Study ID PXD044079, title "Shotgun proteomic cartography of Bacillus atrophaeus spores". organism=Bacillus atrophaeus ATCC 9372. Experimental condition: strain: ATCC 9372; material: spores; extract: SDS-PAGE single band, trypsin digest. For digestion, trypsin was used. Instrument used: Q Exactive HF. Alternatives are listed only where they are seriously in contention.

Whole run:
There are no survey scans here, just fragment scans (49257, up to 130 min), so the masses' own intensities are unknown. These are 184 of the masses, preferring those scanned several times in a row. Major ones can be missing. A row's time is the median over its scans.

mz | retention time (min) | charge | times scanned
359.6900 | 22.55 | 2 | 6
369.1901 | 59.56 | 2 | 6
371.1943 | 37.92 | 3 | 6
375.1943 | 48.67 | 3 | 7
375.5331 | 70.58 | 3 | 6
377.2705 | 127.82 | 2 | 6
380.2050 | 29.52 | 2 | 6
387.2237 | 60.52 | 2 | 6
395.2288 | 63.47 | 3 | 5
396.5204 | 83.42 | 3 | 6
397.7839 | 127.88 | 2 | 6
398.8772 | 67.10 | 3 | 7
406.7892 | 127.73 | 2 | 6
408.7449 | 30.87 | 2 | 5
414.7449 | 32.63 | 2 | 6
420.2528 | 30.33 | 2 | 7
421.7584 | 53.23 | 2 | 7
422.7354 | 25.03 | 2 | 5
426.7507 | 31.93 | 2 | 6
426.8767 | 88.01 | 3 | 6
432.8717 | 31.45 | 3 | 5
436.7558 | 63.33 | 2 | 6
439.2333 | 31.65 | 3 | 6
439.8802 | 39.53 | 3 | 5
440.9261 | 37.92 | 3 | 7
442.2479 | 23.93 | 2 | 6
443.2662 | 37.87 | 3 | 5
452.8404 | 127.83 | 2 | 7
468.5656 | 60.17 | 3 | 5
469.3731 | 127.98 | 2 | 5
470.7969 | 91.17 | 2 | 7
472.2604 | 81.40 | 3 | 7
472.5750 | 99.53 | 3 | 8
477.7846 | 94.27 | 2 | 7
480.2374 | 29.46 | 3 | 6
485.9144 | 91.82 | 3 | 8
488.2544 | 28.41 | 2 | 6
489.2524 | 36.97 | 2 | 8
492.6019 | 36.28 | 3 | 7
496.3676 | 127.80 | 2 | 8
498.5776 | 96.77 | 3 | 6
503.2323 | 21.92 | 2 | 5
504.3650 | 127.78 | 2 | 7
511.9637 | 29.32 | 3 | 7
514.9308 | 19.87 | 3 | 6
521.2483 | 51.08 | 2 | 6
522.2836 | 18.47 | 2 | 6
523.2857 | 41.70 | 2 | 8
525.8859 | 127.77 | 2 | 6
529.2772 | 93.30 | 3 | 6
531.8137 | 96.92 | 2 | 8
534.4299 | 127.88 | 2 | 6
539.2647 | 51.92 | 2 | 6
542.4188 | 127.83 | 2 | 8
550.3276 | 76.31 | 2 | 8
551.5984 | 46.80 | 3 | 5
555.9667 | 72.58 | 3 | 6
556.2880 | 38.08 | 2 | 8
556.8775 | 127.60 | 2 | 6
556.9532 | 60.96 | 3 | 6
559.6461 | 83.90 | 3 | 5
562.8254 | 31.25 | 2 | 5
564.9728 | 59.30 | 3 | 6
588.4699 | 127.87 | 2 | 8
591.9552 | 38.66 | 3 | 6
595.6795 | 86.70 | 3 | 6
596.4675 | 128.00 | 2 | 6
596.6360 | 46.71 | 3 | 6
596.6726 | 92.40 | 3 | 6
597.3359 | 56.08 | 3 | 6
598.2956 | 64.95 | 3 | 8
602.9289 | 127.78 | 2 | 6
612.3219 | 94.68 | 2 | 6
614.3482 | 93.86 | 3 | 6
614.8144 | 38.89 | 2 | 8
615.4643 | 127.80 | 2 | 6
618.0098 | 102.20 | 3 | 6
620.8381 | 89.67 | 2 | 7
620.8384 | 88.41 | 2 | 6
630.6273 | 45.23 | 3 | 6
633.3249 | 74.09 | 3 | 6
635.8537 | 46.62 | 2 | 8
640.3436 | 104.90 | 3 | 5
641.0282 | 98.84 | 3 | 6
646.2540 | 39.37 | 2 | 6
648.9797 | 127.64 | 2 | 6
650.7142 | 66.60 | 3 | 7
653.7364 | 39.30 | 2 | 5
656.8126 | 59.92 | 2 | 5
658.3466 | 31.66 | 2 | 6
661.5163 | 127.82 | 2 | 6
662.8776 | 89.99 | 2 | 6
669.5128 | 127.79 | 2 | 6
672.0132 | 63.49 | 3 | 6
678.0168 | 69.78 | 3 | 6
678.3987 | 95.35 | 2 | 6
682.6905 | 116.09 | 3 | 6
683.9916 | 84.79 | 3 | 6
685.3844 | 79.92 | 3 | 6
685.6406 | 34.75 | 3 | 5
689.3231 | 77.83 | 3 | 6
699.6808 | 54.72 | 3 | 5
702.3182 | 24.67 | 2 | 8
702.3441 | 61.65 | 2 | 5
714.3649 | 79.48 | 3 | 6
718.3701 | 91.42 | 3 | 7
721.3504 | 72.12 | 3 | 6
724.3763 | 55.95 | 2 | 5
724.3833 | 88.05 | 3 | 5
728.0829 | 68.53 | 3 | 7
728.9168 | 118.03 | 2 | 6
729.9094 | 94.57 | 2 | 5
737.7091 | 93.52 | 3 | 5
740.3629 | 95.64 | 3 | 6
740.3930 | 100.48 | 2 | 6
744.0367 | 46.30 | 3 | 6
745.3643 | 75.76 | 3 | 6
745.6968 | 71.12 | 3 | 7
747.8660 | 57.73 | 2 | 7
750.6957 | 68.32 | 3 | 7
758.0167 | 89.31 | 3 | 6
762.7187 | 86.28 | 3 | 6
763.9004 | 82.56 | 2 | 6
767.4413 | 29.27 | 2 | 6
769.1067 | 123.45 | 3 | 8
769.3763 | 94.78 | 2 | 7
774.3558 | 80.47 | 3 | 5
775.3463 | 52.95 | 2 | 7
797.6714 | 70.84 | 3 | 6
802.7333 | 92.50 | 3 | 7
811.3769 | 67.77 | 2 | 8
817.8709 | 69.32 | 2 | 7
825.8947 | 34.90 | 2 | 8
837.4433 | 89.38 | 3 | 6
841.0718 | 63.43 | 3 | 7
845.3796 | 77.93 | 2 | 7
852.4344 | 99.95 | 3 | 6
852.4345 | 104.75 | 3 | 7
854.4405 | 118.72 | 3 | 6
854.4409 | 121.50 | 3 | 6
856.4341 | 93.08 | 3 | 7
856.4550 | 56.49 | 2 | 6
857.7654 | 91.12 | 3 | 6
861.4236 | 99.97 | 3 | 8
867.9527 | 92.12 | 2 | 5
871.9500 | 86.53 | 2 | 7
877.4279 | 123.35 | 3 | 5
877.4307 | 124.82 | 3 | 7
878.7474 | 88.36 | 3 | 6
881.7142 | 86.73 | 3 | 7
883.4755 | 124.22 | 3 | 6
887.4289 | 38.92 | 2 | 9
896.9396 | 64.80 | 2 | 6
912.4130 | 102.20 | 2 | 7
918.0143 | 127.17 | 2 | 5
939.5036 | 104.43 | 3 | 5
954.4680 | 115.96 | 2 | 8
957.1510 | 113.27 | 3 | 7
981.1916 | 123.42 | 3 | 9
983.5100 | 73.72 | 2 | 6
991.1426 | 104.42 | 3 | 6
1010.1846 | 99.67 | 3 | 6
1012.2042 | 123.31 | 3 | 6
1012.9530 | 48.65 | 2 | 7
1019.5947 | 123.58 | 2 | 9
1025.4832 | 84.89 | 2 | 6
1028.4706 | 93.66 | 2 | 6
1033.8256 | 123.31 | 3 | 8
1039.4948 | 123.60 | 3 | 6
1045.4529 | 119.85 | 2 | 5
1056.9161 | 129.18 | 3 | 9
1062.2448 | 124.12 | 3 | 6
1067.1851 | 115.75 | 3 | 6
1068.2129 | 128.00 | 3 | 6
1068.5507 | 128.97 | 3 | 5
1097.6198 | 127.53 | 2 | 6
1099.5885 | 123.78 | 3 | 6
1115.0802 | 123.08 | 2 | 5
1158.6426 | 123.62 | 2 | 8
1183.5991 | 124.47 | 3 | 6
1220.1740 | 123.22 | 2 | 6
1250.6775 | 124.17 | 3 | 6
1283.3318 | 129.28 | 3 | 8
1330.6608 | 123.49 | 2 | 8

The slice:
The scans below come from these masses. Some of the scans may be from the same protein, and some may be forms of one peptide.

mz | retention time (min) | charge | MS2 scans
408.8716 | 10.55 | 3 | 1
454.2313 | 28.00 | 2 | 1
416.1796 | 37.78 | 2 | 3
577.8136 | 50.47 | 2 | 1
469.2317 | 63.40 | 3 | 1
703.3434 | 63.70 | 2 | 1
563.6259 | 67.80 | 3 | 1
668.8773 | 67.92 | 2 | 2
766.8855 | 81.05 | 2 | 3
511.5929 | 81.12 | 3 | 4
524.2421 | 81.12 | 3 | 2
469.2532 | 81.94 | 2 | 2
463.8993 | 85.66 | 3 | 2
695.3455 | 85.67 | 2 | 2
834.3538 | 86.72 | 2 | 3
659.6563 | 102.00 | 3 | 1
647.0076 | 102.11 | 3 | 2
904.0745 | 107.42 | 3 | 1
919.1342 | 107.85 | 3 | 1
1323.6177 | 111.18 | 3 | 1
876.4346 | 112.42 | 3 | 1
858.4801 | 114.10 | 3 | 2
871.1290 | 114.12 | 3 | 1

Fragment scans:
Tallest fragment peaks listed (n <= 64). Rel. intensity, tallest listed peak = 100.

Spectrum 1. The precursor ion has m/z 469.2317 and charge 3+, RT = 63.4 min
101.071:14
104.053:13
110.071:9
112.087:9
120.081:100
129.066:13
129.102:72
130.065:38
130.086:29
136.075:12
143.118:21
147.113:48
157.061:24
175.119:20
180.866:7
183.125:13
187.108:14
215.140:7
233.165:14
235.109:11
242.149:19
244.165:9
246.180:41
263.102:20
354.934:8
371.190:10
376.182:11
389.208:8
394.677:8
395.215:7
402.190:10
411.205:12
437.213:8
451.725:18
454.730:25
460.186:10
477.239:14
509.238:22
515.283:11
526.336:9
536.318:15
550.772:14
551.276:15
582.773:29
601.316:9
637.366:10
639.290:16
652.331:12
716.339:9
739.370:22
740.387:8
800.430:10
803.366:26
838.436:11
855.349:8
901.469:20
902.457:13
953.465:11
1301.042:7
Assigned peaks: a2 101.071, Imm-M 104.053, Imm-H 110.071, Imm-F 120.081, b2 129.066, y1-18 129.102, y1-17 130.086, y1 147.113, b3 242.149, y2 246.180, y7^2 402.190, y8^2 451.725, y9-64^2 477.239, y9^2 509.238, y5-64 515.283, y10-64^2 550.772, y10-64^2 isotope 551.276, y10^2 582.773, y6 716.339, y7-64 739.370, y7 803.366, y8-64 838.436, y8 902.457, y9-64 953.465
Best hit: AGLFDVSHM(ox)GEVK
Probability correct: 99%
Source protein: Aminomethyltransferase (gcvT, A0ABN3ZFM5)

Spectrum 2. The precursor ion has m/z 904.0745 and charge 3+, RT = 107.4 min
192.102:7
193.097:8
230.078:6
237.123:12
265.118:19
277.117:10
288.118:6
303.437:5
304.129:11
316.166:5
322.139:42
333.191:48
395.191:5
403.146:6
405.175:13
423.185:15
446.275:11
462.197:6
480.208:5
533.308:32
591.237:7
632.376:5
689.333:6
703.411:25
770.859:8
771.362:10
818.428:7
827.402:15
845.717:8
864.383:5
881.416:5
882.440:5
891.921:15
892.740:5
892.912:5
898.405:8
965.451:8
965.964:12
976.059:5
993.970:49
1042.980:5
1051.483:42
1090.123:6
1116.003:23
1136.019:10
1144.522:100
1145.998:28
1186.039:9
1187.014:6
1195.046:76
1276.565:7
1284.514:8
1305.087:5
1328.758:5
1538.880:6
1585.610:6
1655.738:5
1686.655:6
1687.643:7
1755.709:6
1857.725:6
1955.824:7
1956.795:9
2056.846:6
Assigned peaks: int YT-28 237.123, int YT 265.118, int FE 277.117, int TGE 288.118, b3-18 304.129, y2-17 316.166, b3 322.139, y2 333.191, a4 395.191, int TGED 403.146, b4-18 405.175, b4 423.185, y3 446.275, b5-18 462.197, b5 480.208, y4 533.308, b6-18 591.237, y5 632.376, y11^2 689.333, y6 703.411, y12^2 770.859, y12^2 isotope 771.362, y7 818.428, y13^2 827.402, y14^2 891.921, parent-17^3 898.405, y15^2 965.451, y16^2 993.970, y17-17^2 1042.980, y17^2 1051.483, y18^2 1116.003, y19-17^2 1136.019, y19^2 1144.522, y20-18^2 1186.039, y20^2 1195.046, y21^2 1276.565, y22^2 1305.087
Best hit: TGYTGEDGFELYC(cam)RNEDAVSLWK
Probability correct: 99%
Source protein: Aminomethyltransferase (gcvT, A0ABN3ZFM5)

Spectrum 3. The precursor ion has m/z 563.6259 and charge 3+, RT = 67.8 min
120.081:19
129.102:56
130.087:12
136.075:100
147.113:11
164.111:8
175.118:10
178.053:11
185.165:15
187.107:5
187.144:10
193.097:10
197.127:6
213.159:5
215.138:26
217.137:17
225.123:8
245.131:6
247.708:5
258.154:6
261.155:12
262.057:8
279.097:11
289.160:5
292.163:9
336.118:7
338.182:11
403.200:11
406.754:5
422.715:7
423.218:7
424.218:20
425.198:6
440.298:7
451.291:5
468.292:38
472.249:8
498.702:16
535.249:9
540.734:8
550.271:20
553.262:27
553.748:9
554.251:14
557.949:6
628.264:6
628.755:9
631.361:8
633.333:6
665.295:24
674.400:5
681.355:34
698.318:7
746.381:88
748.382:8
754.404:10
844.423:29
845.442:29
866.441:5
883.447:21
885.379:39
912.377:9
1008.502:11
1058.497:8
Assigned peaks: y1-18 129.102, y1-17 130.087, Imm-Y 136.075, y1 147.113, y2-17 187.107, b2 258.154, y3 261.155, int YD 279.097, int YK 292.163, b3-17 338.182, y7^2 422.715, y7^2 isotope 423.218, y4 424.218, a4 440.298, b4 468.292, y8^2 472.249, y5-18 535.249, y5 553.262, parent-17^3 557.949, b5 631.361, b10^2 633.333, y6 681.355, b6 746.381, y7 844.423, b7 845.442, b8 1008.502, y9 1058.497
Best hit: RTPLYDVYKEYGGK
Probability correct: 99%
Source protein: Aminomethyltransferase (gcvT, A0ABN3ZFM5)
Probably co-isolated: ELGYDFNGGR/2 at m/z 564.26, with y1 175.118, y3 289.160, y5 550.271, y6 665.295, y8 885.379

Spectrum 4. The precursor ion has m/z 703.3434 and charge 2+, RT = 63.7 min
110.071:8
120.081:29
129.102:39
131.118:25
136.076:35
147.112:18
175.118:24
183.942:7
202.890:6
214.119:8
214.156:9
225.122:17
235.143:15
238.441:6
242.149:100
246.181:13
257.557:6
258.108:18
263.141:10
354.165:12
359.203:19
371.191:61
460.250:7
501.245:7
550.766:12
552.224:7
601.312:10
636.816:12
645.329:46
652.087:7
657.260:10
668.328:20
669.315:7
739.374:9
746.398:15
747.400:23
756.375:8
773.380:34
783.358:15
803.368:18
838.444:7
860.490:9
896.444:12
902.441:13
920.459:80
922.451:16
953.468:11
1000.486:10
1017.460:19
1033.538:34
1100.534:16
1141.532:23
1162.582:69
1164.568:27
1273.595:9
The same neutral mass as scan 1, at another charge and at about the same time. Shared peaks include scan 1's b3, y1, y2, y7 and y8.
Assigned peaks: Imm-H 110.071, Imm-F 120.081, y1-18 129.102, y1 147.112, a3 214.156, b3 242.149, y2 246.181, y7-64 739.374, y7 803.368, y8-64 838.444, y8 902.441, y9-64 953.468, y9 1017.460, y10-64 1100.534
Best hit: AGLFDVSHM(ox)GEVK
Probability correct: 99%
Source protein: Aminomethyltransferase (gcvT, A0ABN3ZFM5)
Probably co-isolated: IQEIFQGQTPSR/2 at m/z 702.37, with y1 175.118, y3 359.203, b3 371.191, y4 460.250, y6 645.329, y8 920.459, y9 1033.538, y10 1162.582

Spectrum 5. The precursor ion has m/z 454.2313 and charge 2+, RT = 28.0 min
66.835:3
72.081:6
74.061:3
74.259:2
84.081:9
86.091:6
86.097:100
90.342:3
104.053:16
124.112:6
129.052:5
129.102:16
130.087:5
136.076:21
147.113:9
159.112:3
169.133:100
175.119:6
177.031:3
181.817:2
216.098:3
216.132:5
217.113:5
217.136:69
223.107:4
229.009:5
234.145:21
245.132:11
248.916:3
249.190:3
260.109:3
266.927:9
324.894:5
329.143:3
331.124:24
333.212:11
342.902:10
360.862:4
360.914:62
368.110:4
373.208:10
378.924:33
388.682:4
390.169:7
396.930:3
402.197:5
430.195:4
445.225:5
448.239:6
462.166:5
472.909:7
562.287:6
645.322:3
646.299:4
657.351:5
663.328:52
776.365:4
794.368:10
Assigned peaks: Imm-V 72.081, Imm-T 74.061, Imm-K-17 84.081, Imm-L/I 86.097, Imm-M 104.053, y1-18 129.102, y1-17 130.087, y1 147.113, int TN 216.098, y2-18 216.132, a2 217.136, y2 234.145, b2 245.132, int NDV 329.143, int TND 331.124, y3 333.212, y7-18^2 388.682, int TNDV 430.195, parent-18^2 445.225, y4 448.239, int MTND 462.166, y5 562.287, y6-18 645.322, y6-17 646.299, y6 663.328, y7-18 776.365, y7 794.368
Best hit: LMTNDVSK
Probability correct: 99%
Source protein: Aminomethyltransferase (gcvT, A0ABN3ZFM5)

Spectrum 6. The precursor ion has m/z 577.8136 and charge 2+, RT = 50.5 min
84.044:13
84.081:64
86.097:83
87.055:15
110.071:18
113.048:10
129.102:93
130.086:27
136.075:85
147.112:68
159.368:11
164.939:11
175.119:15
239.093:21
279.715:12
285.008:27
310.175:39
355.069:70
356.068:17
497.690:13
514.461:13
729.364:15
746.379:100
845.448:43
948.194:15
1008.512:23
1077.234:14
Against scan 3, this peptide measures about 534.24 Da lighter. The peaks in common include scan 3's b6, b7, b8 and y1. Moved by the same mass: that scan's y7 to 310.175 (y2 here).
Assigned peaks: Imm-K-17 84.081, Imm-L/I 86.097, y1-18 129.102, y1-17 130.086, Imm-Y 136.075, y1 147.112, y2 310.175, b6 746.379, b7 845.448, b8 1008.512
Best hit: RTPLYDVYK
Probability correct: 90%
Source protein: Aminomethyltransferase (gcvT, A0ABN3ZFM5)

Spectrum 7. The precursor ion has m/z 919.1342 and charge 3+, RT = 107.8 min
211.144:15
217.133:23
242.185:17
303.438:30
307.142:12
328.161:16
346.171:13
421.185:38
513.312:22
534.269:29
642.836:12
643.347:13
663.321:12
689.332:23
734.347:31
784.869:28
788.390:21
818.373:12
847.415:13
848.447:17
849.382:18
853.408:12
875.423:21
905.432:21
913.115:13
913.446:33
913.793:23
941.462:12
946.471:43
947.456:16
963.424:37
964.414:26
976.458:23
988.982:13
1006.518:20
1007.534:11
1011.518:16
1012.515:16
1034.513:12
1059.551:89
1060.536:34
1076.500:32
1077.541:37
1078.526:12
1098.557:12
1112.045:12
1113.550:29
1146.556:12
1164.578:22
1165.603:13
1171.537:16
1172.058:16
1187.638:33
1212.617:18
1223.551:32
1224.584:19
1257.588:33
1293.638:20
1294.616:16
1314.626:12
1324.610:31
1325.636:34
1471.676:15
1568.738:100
Assigned peaks: b2 242.185, y2 307.142, y4 421.185, y5 534.269, y6 663.321, b6 689.332, y7 734.347, y14^2 784.869, b7 788.390, y8 849.382, b8 875.423, parent-18^3 913.115, parent-17^3 913.446, b9 946.471, y9 963.424, b18^2 1011.518, b10 1059.551, y10 1076.500, b11 1187.638, y11 1223.551, y23^2 1257.588, y12 1324.610, y13 1471.676, y14 1568.738
Best hit: KLTAC(cam)DVSALKPFTFLNDAEIGGC(cam)K
Probability correct: 99%
Source protein: Aminomethyltransferase (gcvT, A0ABN3ZFM5)

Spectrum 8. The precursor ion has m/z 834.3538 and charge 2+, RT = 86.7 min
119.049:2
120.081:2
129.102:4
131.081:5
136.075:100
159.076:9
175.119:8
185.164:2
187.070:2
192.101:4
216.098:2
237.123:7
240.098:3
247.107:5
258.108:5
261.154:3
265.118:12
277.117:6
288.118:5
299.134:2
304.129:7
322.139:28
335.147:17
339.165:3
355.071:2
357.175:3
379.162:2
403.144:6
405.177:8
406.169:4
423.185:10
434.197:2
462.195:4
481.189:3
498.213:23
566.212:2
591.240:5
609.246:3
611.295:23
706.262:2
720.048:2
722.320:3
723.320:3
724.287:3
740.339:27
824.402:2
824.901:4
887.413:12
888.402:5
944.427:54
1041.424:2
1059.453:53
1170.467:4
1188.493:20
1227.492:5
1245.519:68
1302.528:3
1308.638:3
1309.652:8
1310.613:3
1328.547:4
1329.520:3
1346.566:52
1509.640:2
Assigned peaks: Imm-F 120.081, a2 131.081, Imm-Y 136.075, b2 159.076, y1 175.119, int GE 187.070, int YT-28 237.123, int YT-18 247.107, int YT 265.118, int FE 277.117, int TGE 288.118, b3-18 304.129, b3 322.139, y2 335.147, int GYTG 379.162, int TGED 403.144, b4-18 405.177, b4 423.185, b5-18 462.195, y3-17 481.189, y3 498.213, b6-18 591.240, b6 609.246, y4 611.295, b7-18 706.262, y5-18 722.320, y5-17 723.320, b7 724.287, y5 740.339, y6 887.413, y7 944.427, y8 1059.453, y9-18 1170.467, y9 1188.493, y10-18 1227.492, y10 1245.519, y11-18 1328.547, y11-17 1329.520, y11 1346.566, y12 1509.640
Best hit: TGYTGEDGFELYC(cam)R
Probability correct: 99%
Source protein: Aminomethyltransferase (gcvT, A0ABN3ZFM5)

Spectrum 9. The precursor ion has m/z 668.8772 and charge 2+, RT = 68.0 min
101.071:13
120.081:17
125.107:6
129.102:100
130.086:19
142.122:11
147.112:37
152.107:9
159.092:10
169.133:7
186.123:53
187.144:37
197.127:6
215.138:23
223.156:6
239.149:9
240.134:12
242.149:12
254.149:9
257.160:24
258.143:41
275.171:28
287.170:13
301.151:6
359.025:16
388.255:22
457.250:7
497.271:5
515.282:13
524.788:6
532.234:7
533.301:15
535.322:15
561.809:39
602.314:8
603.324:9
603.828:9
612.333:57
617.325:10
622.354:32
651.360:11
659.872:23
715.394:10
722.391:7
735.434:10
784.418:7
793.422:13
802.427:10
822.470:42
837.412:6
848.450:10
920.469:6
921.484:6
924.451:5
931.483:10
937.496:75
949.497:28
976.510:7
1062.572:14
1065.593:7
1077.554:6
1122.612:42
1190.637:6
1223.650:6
Assigned peaks: Imm-Q 101.071, Imm-F 120.081, y1-18 129.102, y1-17 130.086, y1 147.112, int GK 186.123, a2 187.144, b2-18 197.127, b2 215.138, int LQ 242.149, b3-18 254.149, y2-18 257.160, y2-17 258.143, y2 275.171, int TGK 287.170, int GKD 301.151, y3 388.255, b5-18 497.271, b5 515.282, y9-17^2 524.788, y9^2 533.301, y4 535.322, y10^2 561.809, b6 602.314, y11-18^2 603.324, y11-18^2 isotope 603.828, y11^2 612.333, y5 622.354, parent-18^2 659.872, b7 715.394, y6 735.434, b8-18 784.418, b8 802.427, y7 822.470, y8-17 920.469, b9-18 931.483, y8 937.496, b9 949.497, b10 1062.572, y9 1065.593, y10 1122.612, b11 1190.637, y11 1223.650
Best hit: LTGKDSLSFLQK
Probability correct: 99%
Source protein: Aminomethyltransferase (gcvT, A0ABN3ZFM5)

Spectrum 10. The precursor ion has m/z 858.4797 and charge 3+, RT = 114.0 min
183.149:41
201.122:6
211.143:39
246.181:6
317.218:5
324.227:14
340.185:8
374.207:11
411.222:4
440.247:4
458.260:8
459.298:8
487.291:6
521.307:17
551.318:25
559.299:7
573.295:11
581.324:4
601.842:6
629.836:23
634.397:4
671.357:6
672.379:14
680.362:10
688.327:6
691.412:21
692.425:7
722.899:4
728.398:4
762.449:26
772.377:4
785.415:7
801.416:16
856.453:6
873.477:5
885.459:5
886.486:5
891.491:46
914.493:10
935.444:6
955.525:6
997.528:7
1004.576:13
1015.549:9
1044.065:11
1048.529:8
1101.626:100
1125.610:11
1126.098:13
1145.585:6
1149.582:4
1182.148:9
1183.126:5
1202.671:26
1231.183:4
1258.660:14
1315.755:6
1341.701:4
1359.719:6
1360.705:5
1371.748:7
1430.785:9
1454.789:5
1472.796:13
Assigned peaks: a2 183.149, b2 211.143, y2 246.181, y3 317.218, b3 324.227, int PIE 340.185, int PLY 374.207, int PIEA 411.222, int LTKD 458.260, a4 459.298, b4 487.291, y5 521.307, y11^2 551.318, int PIEAGI 581.324, y12^2 601.842, b11^2 629.836, y6 634.397, int PLYGQE 688.327, y7 691.412, y8 762.449, b7 801.416, y9-18 873.477, y9 891.491, b8 914.493, b9-18 997.528, y10 1004.576, b9 1015.549, y20^2 1044.065, y11 1101.626, y21^2 1125.610, y22^2 1182.148, y12 1202.671, b11 1258.660, y13 1315.755, b12 1371.748, y14 1430.785, b13-18 1454.789, b13 1472.796
Best hit: LPLYGQELTKDITPIEAGIGFAVK
Probability correct: 98%
Source protein: Aminomethyltransferase (gcvT, A0ABN3ZFM5)

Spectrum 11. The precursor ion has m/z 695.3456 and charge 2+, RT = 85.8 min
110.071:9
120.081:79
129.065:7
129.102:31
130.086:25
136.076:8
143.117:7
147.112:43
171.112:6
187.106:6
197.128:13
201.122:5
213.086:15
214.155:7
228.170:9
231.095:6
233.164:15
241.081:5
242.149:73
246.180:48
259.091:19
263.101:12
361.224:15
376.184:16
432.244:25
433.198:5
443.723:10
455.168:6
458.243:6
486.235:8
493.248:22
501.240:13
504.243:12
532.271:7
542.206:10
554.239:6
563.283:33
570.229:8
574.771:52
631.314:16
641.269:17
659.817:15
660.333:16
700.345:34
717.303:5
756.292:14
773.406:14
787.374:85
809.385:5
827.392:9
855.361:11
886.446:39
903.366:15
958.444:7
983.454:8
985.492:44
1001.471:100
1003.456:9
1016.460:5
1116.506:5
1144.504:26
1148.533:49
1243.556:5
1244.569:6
Relative to scan 4, the neutral mass is about 16.00 Da lighter. The peaks in common include that scan's b3, y1 and y2. Moved by the same mass: that scan's y7 to 787.374, y8 to 886.446, y9 to 1001.471.
Assigned peaks: Imm-H 110.071, Imm-F 120.081, b2 129.065, y1-18 129.102, y1-17 130.086, int GL-28 143.117, y1 147.112, int GL 171.112, int VS 187.106, a3 214.155, y2-18 228.170, b3 242.149, y2 246.180, int FD 263.101, int LFD 376.184, y4 432.244, y8^2 443.723, int HMGE 455.168, b5-18 486.235, y9^2 501.240, b5 504.243, y5 563.283, y10^2 574.771, y11^2 631.314, y12^2 659.817, y6 700.345, y7 787.374, b8-18 809.385, y8 886.446, b9 958.444, y9-18 983.454, y9 1001.471, a11 1116.506, b11 1144.504, y10 1148.533
Best hit: AGLFDVSHMGEVK
Probability correct: 99%
Source protein: Aminomethyltransferase (gcvT, A0ABN3ZFM5)

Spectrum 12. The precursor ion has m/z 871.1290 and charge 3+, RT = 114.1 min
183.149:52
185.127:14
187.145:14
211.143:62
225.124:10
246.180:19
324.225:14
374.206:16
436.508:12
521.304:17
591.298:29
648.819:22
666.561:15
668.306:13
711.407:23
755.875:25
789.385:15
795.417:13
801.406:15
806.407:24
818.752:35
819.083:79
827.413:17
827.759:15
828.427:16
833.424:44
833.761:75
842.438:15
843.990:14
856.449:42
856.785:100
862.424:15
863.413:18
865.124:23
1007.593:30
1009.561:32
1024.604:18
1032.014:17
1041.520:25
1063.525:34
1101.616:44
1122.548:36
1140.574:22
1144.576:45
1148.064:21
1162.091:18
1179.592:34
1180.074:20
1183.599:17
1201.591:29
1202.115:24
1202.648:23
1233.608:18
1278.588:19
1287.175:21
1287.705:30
Assigned peaks: a2 183.149, b2 211.143, y2 246.180, b3 324.225, int PLY 374.206, y5 521.304, b10^2 591.298, b11^2 648.819, b13^2 755.875, parent-18^3 865.124, y11 1101.616, y21^2 1144.576, b21^2 1148.064, b22^2 1183.599, b11-18 1278.588
Best hit: LPLYGQELTKDITPIEAGIGFAVK + a calcium ion in place of two protons (+37.947 Da) (site open)
Probability correct: 40%
Source protein: Aminomethyltransferase (gcvT, A0ABN3ZFM5), if the peptide is right

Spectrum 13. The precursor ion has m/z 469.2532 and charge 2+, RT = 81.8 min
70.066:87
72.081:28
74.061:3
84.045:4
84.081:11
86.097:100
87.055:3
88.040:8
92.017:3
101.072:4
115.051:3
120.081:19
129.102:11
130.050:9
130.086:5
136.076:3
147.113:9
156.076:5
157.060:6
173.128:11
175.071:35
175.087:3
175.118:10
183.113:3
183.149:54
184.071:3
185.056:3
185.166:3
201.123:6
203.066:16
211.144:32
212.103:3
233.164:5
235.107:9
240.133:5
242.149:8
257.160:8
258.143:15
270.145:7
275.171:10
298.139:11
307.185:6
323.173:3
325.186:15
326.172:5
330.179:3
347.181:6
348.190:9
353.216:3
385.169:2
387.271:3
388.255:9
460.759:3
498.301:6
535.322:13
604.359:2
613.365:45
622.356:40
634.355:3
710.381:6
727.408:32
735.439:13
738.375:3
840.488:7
Relative to scan 9, the neutral mass is about 399.25 Da lighter. Recurring here: scan 9's y1, y2, y3, y4, y5 and y6. Shifted by that mass: scan 9's b6 to 203.066 (b2 here).
Assigned peaks: Imm-Q-17 84.045, Imm-K-17 84.081, Imm-L/I 86.097, a1 88.040, Imm-Q 101.072, Imm-F 120.081, y1-18 129.102, y1-17 130.086, y1 147.113, a2 175.071, b2-18 185.056, b2 203.066, y2-18 257.160, y2-17 258.143, y2 275.171, b3-18 298.139, int LSF-18 330.179, int LSF 348.190, b4-18 385.169, y3 388.255, y4 535.322, y5 622.356, y6 735.439
Best hit: DSLSFLQK
Probability correct: 99%
Source protein: Aminomethyltransferase (gcvT, A0ABN3ZFM5)

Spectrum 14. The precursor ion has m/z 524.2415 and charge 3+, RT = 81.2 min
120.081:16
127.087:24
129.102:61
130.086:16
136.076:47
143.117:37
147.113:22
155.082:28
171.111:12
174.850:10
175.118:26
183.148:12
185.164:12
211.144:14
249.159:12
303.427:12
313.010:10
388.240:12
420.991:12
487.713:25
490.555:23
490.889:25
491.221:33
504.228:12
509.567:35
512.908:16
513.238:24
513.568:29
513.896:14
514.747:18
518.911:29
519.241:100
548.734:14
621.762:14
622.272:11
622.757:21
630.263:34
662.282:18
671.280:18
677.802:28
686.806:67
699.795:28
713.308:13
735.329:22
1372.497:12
Assigned peaks: y1-18 129.102, y1-17 130.086, Imm-Y 136.076, y1 147.113, a2 171.111, y12^3 490.555, y12^3 isotope 490.889, y8^2 491.221, y9^2 548.734, y10^2 630.263, y11-18^2 677.802, y11^2 686.806, y12^2 735.329
Best hit: TPLYDVYKEYGGK plus a calcium ion in place of two protons (+37.947 Da), site not determined
Probability correct: 90%
Source protein: Aminomethyltransferase (gcvT, A0ABN3ZFM5)

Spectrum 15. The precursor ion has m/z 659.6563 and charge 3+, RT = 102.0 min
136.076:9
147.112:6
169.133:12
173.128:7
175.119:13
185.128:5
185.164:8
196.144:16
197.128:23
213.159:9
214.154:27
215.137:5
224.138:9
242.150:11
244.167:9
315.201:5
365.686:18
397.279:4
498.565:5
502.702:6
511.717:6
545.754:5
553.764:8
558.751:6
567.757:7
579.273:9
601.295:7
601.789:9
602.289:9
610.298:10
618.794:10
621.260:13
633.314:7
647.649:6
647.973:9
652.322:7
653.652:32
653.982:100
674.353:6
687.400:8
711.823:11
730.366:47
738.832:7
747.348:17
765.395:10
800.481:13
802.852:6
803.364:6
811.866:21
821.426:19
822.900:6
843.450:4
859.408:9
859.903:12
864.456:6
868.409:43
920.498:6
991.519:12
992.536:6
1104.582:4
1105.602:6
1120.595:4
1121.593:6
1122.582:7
Assigned peaks: y1 175.119, a2 214.154, b2-18 224.138, b2 242.150, y7^2 365.686, y17^3 579.273, y6 633.314, parent-18^3 653.652, parent-17^3 653.982, y14^2 711.823, y7 730.366, y15-17^2 738.832, y15^2 747.348, y16^2 811.866, y8 843.450, y17-18^2 859.408, y17-17^2 859.903, y17^2 868.409
Best hit: QIIEAGEGQGLIPC(cam)GLGAR + a calcium ion in place of two protons (+37.947 Da) (site open)
Probability correct: 40%
Source protein: Aminomethyltransferase (gcvT, A0ABN3ZFM5), if the peptide is right

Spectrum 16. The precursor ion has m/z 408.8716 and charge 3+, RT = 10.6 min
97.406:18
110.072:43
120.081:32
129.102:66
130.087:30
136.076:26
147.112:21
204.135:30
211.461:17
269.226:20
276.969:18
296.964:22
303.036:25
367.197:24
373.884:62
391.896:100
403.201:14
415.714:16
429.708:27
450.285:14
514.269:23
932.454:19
Assigned peaks: Imm-H 110.072, Imm-F 120.081, y1-18 129.102, y1-17 130.087, Imm-Y 136.076, y1 147.112, y2 204.135, y3 367.197, parent-17^3 403.201, b7^2 429.708, y4 514.269
Best hit: HKKDSDFYGK
Probability correct: 90%
Source protein: Aminomethyltransferase (gcvT, A0ABN3ZFM5)

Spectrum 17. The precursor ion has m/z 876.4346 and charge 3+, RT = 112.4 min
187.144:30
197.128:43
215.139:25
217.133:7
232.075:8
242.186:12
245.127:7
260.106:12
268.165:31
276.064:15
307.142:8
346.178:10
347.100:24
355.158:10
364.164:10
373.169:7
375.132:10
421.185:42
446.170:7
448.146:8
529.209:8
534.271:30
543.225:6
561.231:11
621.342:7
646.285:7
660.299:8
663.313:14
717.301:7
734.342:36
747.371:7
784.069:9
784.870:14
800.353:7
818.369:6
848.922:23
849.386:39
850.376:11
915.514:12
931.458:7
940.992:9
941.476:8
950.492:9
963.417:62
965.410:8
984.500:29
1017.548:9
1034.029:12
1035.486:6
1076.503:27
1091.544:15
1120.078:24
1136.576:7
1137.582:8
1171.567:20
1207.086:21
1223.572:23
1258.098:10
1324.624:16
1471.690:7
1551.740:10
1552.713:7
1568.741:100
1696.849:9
Relative to scan 7, this peptide measures about 128.10 Da lighter. The peaks in common include scan 7's y8, y9, y10, y11, y12, y13, y14 and y14^2. Moved by the same mass: that scan's b6 to 561.231 (b5 here), b7 to 660.299 (b6 here), b9 to 818.369 (b8 here), b10 to 931.458 (b9 here).
Assigned peaks: a2 187.144, b2-18 197.128, b2 215.139, int PF-28 217.133, int AC(cam) 232.075, int LK 242.186, int PF 245.127, b3-18 268.165, int C(cam)D 276.064, y2 307.142, int PFT 346.178, int AC(cam)D 347.100, y3 364.164, int DVSA 373.169, int C(cam)DV 375.132, y4 421.185, int AC(cam)DV 446.170, int TAC(cam)D 448.146, y5 534.271, b5-18 543.225, b5 561.231, y6-17 646.285, b6 660.299, y6 663.313, y7 734.342, y14^2 784.870, b8-18 800.353, b8 818.369, y15^2 848.922, y8 849.386, b9 931.458, y17^2 940.992, y9 963.417, y18^2 984.500, y19^2 1034.029, y10 1076.503, y20^2 1091.544, y21^2 1171.567, y22^2 1207.086, y11 1223.572, y12 1324.624, y13 1471.690, y14-17 1551.740, y14 1568.741, y15 1696.849
Best hit: LTAC(cam)DVSALKPFTFLNDAEIGGC(cam)K
Probability correct: 99%
Source protein: Aminomethyltransferase (gcvT, A0ABN3ZFM5)

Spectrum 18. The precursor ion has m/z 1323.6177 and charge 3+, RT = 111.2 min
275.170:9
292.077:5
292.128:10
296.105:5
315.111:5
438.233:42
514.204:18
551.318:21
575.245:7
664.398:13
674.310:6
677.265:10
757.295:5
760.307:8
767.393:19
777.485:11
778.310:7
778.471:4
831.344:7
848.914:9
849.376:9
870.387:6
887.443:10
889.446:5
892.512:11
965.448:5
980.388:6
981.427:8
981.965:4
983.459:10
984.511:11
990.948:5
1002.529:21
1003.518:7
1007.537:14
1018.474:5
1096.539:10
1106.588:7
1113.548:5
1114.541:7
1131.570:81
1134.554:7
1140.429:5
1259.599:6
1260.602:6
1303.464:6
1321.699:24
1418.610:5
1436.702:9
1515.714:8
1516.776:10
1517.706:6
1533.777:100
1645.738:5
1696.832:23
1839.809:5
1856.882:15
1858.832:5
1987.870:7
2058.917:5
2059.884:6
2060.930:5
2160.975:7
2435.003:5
Assigned peaks: y2 275.170, int MC(cam) 292.077, int QY 292.128, int PGC(cam) 315.111, y3 438.233, int PGC(cam)AQ 514.204, y4 551.318, b5 575.245, y5 664.398, b6 674.310, int PGC(cam)AQY 677.265, y14^2 767.393, y6 777.485, y15^2 848.914, b8 889.446, y7 892.512, b18-17^2 981.965, b9-18 984.511, b9 1002.529, y8 1007.537, y9 1106.588, b10-18 1113.548, b10-17 1114.541, b10 1131.570, y12 1321.699, y25^2 1418.610, y13 1436.702, y14-17 1516.776, y14 1533.777, y15 1696.832, y16 1856.882, y18 2058.917
Best hit: LMTNDVSKLEPGC(cam)AQYTAMC(cam)YPDGGTVDDLLIYQK at M+2
Probability correct: 90%
Alternative assignments: LMTNDVSKLEPGC(cam)AQ(deam)YTAMC(cam)YPDGGTVDDLLIYQK at M+1, 10%
Source protein: Aminomethyltransferase (gcvT, A0ABN3ZFM5)

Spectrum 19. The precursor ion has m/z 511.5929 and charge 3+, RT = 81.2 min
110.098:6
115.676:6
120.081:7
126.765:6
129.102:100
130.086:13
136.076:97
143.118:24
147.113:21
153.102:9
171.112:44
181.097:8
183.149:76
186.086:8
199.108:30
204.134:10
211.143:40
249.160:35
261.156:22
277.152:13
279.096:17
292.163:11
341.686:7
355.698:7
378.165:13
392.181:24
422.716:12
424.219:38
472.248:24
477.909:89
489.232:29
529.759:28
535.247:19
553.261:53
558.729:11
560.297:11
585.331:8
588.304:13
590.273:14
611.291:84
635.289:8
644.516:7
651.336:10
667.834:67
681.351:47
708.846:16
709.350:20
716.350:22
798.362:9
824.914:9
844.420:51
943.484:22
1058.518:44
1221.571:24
Relative to scan 14, this peptide measures about 37.95 Da lighter. Shared peaks include that scan's y1. Moved by the same mass, divided by the ion's charge: scan 14's y8^2 to 472.248, y9^2 to 529.759, y10^2 to 611.291, y11^2 to 667.834, y12^3 to 477.909.
Assigned peaks: y1-18 129.102, y1-17 130.086, Imm-Y 136.076, y1 147.113, a2 171.112, b2-18 181.097, int PL-28 183.149, b2 199.108, y2 204.134, int PL 211.143, int LY-28 249.160, y3 261.156, int LY 277.152, int YD 279.096, int YK 292.163, int YDV 378.165, int LYD 392.181, y7^2 422.716, y4 424.219, y8^2 472.248, y12^3 477.909, int PLYD 489.232, y9^2 529.759, y5-18 535.247, y5 553.261, int PLYDV 588.304, b5 590.273, y10^2 611.291, y11^2 667.834, y6 681.351, y7 844.420, y8 943.484, y9 1058.518, y10 1221.571
Best hit: TPLYDVYKEYGGK
Probability correct: 99%
Source protein: Aminomethyltransferase (gcvT, A0ABN3ZFM5)

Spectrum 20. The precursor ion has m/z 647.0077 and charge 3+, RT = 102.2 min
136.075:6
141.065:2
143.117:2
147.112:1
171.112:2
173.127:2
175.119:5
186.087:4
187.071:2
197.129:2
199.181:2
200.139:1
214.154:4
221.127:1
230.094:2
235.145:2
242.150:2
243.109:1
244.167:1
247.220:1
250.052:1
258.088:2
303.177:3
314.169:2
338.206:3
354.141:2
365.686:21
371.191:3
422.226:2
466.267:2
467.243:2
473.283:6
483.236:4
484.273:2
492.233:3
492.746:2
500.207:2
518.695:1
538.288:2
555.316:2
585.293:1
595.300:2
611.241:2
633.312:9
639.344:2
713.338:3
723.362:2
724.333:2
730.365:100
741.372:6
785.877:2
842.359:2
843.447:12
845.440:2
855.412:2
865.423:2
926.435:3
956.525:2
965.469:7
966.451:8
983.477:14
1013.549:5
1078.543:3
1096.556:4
Assigned peaks: int GL-28 143.117, int GL 171.112, y1 175.119, int GQ 186.087, int GE 187.071, a2 214.154, int PC(cam)-28 230.094, b2 242.150, int GQG 243.109, int PC(cam) 258.088, y3 303.177, int IEA 314.169, b3-17 338.206, y7^2 365.686, int IEAG 371.191, y8^2 422.226, b4-18 466.267, b4-17 467.243, y5 473.283, b4 484.273, b5-17 538.288, b5 555.316, b6-17 595.300, y6 633.312, y7-17 713.338, b7-18 723.362, y7 730.365, b7 741.372, y8 843.447, y9 956.525, b10-18 965.469, b10-17 966.451, b10 983.477, y10 1013.549, b11-18 1078.543, b11 1096.556
Best hit: QIIEAGEGQGLIPC(cam)GLGAR
Probability correct: 99%
Source protein: Aminomethyltransferase (gcvT, A0ABN3ZFM5)

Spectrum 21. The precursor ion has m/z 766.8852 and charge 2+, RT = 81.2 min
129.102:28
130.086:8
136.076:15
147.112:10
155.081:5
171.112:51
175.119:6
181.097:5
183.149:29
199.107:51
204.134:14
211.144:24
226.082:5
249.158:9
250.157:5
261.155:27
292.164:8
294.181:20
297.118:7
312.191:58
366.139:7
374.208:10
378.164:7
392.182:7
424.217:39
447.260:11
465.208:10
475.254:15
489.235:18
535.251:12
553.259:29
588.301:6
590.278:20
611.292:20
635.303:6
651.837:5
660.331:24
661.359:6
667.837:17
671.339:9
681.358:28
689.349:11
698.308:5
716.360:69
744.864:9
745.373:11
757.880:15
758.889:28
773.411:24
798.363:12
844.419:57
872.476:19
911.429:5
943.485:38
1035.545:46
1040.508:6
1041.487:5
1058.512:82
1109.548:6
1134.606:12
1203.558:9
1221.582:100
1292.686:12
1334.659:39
The same neutral mass as scan 19, in a different charge state and at about the same time. Shared peaks include scan 19's y5, y6, y7, y8, y9, y10, y10^2 and y11^2.
Assigned peaks: y1-18 129.102, y1-17 130.086, Imm-Y 136.076, y1 147.112, a2 171.112, b2-18 181.097, int PL-28 183.149, b2 199.107, y2 204.134, int PL 211.144, y3 261.155, int YK 292.164, b3-18 294.181, b3 312.191, int PLY 374.208, int YDV 378.164, int LYD 392.182, y4 424.217, a4 447.260, b4 475.254, int PLYD 489.235, y5-18 535.251, y5 553.259, int PLYDV 588.301, b5 590.278, y10^2 611.292, y11^2 667.837, b6-18 671.339, y6 681.358, b6 689.349, y12^2 716.360, parent-18^2 757.880, y7 844.419, y8 943.485, y9-18 1040.508, y9-17 1041.487, y9 1058.512, b9 1109.548, y10-18 1203.558, y10 1221.582, y11 1334.659
Best hit: TPLYDVYKEYGGK
Probability correct: 99%
Source protein: Aminomethyltransferase (gcvT, A0ABN3ZFM5)

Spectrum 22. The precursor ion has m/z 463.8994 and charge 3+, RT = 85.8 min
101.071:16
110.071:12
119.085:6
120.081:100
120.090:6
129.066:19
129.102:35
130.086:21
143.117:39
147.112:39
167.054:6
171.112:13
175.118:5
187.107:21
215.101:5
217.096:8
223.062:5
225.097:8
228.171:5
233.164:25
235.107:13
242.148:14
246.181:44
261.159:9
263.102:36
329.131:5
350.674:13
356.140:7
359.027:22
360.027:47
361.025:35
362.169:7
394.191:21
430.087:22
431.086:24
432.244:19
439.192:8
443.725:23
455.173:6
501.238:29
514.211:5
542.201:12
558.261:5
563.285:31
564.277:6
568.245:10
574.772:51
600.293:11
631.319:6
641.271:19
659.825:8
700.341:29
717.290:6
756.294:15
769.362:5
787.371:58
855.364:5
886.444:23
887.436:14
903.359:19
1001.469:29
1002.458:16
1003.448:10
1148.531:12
The same neutral mass as scan 11, at another charge and at about the same time. The peaks in common include that scan's y8, y8^2, y9, y9^2, y10, y10^2, y11^2 and y12^2.
Assigned peaks: a2 101.071, Imm-H 110.071, Imm-F 120.081, b2 129.066, y1-18 129.102, y1-17 130.086, int GL-28 143.117, y1 147.112, int GL 171.112, int VS 187.107, int DV 215.101, int SH 225.097, y2-18 228.171, int LF-28 233.164, int FD-28 235.107, b3 242.148, y2 246.181, int LF 261.159, int FD 263.102, y6^2 350.674, int SHM 356.140, int FDV 362.169, y7^2 394.191, y4 432.244, int DVSH 439.192, y8^2 443.725, int HMGE 455.173, y9^2 501.238, y5 563.285, y10^2 574.772, y11^2 631.319, y12^2 659.825, y6 700.341, y7-18 769.362, y7 787.371, y8 886.444, y9 1001.469, y10 1148.531
Best hit: AGLFDVSHMGEVK
Probability correct: 99%
Source protein: Aminomethyltransferase (gcvT, A0ABN3ZFM5)

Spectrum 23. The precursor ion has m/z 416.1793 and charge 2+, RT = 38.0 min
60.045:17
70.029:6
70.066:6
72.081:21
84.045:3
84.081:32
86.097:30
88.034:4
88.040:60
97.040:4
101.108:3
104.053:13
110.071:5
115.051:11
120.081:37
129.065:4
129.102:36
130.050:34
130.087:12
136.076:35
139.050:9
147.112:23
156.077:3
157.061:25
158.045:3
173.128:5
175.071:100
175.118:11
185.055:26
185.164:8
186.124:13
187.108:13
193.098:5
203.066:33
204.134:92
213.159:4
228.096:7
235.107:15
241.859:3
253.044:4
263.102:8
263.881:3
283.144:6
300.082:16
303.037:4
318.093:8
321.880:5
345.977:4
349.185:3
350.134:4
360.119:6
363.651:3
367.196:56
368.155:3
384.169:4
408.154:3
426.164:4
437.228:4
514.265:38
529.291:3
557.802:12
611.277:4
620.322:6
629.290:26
Against scan 16, this peptide measures about 393.25 Da lighter. Shared peaks include that scan's y1, y2, y3 and y4.
Assigned peaks: Imm-S 60.045, Imm-K-17 84.081, a1 88.040, Imm-K 101.108, Imm-F 120.081, y1-18 129.102, y1-17 130.087, Imm-Y 136.076, y1 147.112, a2 175.071, b2-18 185.055, y2-18 186.124, y2-17 187.108, b2 203.066, y2 204.134, int DF-28 235.107, int DF 263.102, b3-18 300.082, b3 318.093, y3-18 349.185, int SDF 350.134, y3 367.196, int DFY 426.164, y4 514.265, y5-18 611.277, y5 629.290
Best hit: DSDFYGK
Probability correct: 99%
Source protein: Aminomethyltransferase (gcvT, A0ABN3ZFM5)

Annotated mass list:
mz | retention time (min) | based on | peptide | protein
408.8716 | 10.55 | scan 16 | HKKDSDFYGK | gcvT
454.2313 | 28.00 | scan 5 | LMTNDVSK | gcvT
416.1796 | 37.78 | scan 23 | DSDFYGK | gcvT
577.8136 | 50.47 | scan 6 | RTPLYDVYK | gcvT
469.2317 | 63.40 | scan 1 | AGLFDVSHM(ox)GEVK | gcvT
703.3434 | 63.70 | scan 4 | AGLFDVSHM(ox)GEVK | gcvT
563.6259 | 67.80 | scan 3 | RTPLYDVYKEYGGK | gcvT
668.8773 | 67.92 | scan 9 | LTGKDSLSFLQK | gcvT
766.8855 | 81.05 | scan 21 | TPLYDVYKEYGGK | gcvT
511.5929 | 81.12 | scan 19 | TPLYDVYKEYGGK | gcvT
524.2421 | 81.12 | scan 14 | TPLYDVYKEYGGK plus a calcium ion in place of two protons (+37.947 Da), site not determined | gcvT
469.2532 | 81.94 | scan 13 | DSLSFLQK | gcvT
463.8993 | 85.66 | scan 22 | AGLFDVSHMGEVK | gcvT
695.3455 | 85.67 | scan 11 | AGLFDVSHMGEVK | gcvT
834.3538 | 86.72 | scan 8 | TGYTGEDGFELYC(cam)R | gcvT
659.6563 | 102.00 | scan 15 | QIIEAGEGQGLIPC(cam)GLGAR, carrying a calcium ion in place of two protons (+37.947 Da) at an undetermined site (only a guess) | gcvT, if the peptide is right
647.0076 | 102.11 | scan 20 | QIIEAGEGQGLIPC(cam)GLGAR | gcvT
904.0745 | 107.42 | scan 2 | TGYTGEDGFELYC(cam)RNEDAVSLWK | gcvT
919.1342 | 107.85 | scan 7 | KLTAC(cam)DVSALKPFTFLNDAEIGGC(cam)K | gcvT
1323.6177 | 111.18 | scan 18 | LMTNDVSKLEPGC(cam)AQYTAMC(cam)YPDGGTVDDLLIYQK at M+2 | gcvT
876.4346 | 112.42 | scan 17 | LTAC(cam)DVSALKPFTFLNDAEIGGC(cam)K | gcvT
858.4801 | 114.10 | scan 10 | LPLYGQELTKDITPIEAGIGFAVK | gcvT
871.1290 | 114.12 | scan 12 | LPLYGQELTKDITPIEAGIGFAVK and a calcium ion in place of two protons (+37.947 Da), position not fixed by the fragments (only a guess) | gcvT, if the peptide is right

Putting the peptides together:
- Scans 1, 2, 3, 4, 5, 6, 7, 8, 9, 10, 11, 13, 14, 16, 17, 18, 19, 20, 21, 22 and 23: 16 peptides of Aminomethyltransferase (gcvT, A0ABN3ZFM5). These scans cover residues 4-17, 44-103, 157-181, 187-228 and 237-270 of its 364 residues. Scans 12 and 15 may belong here too.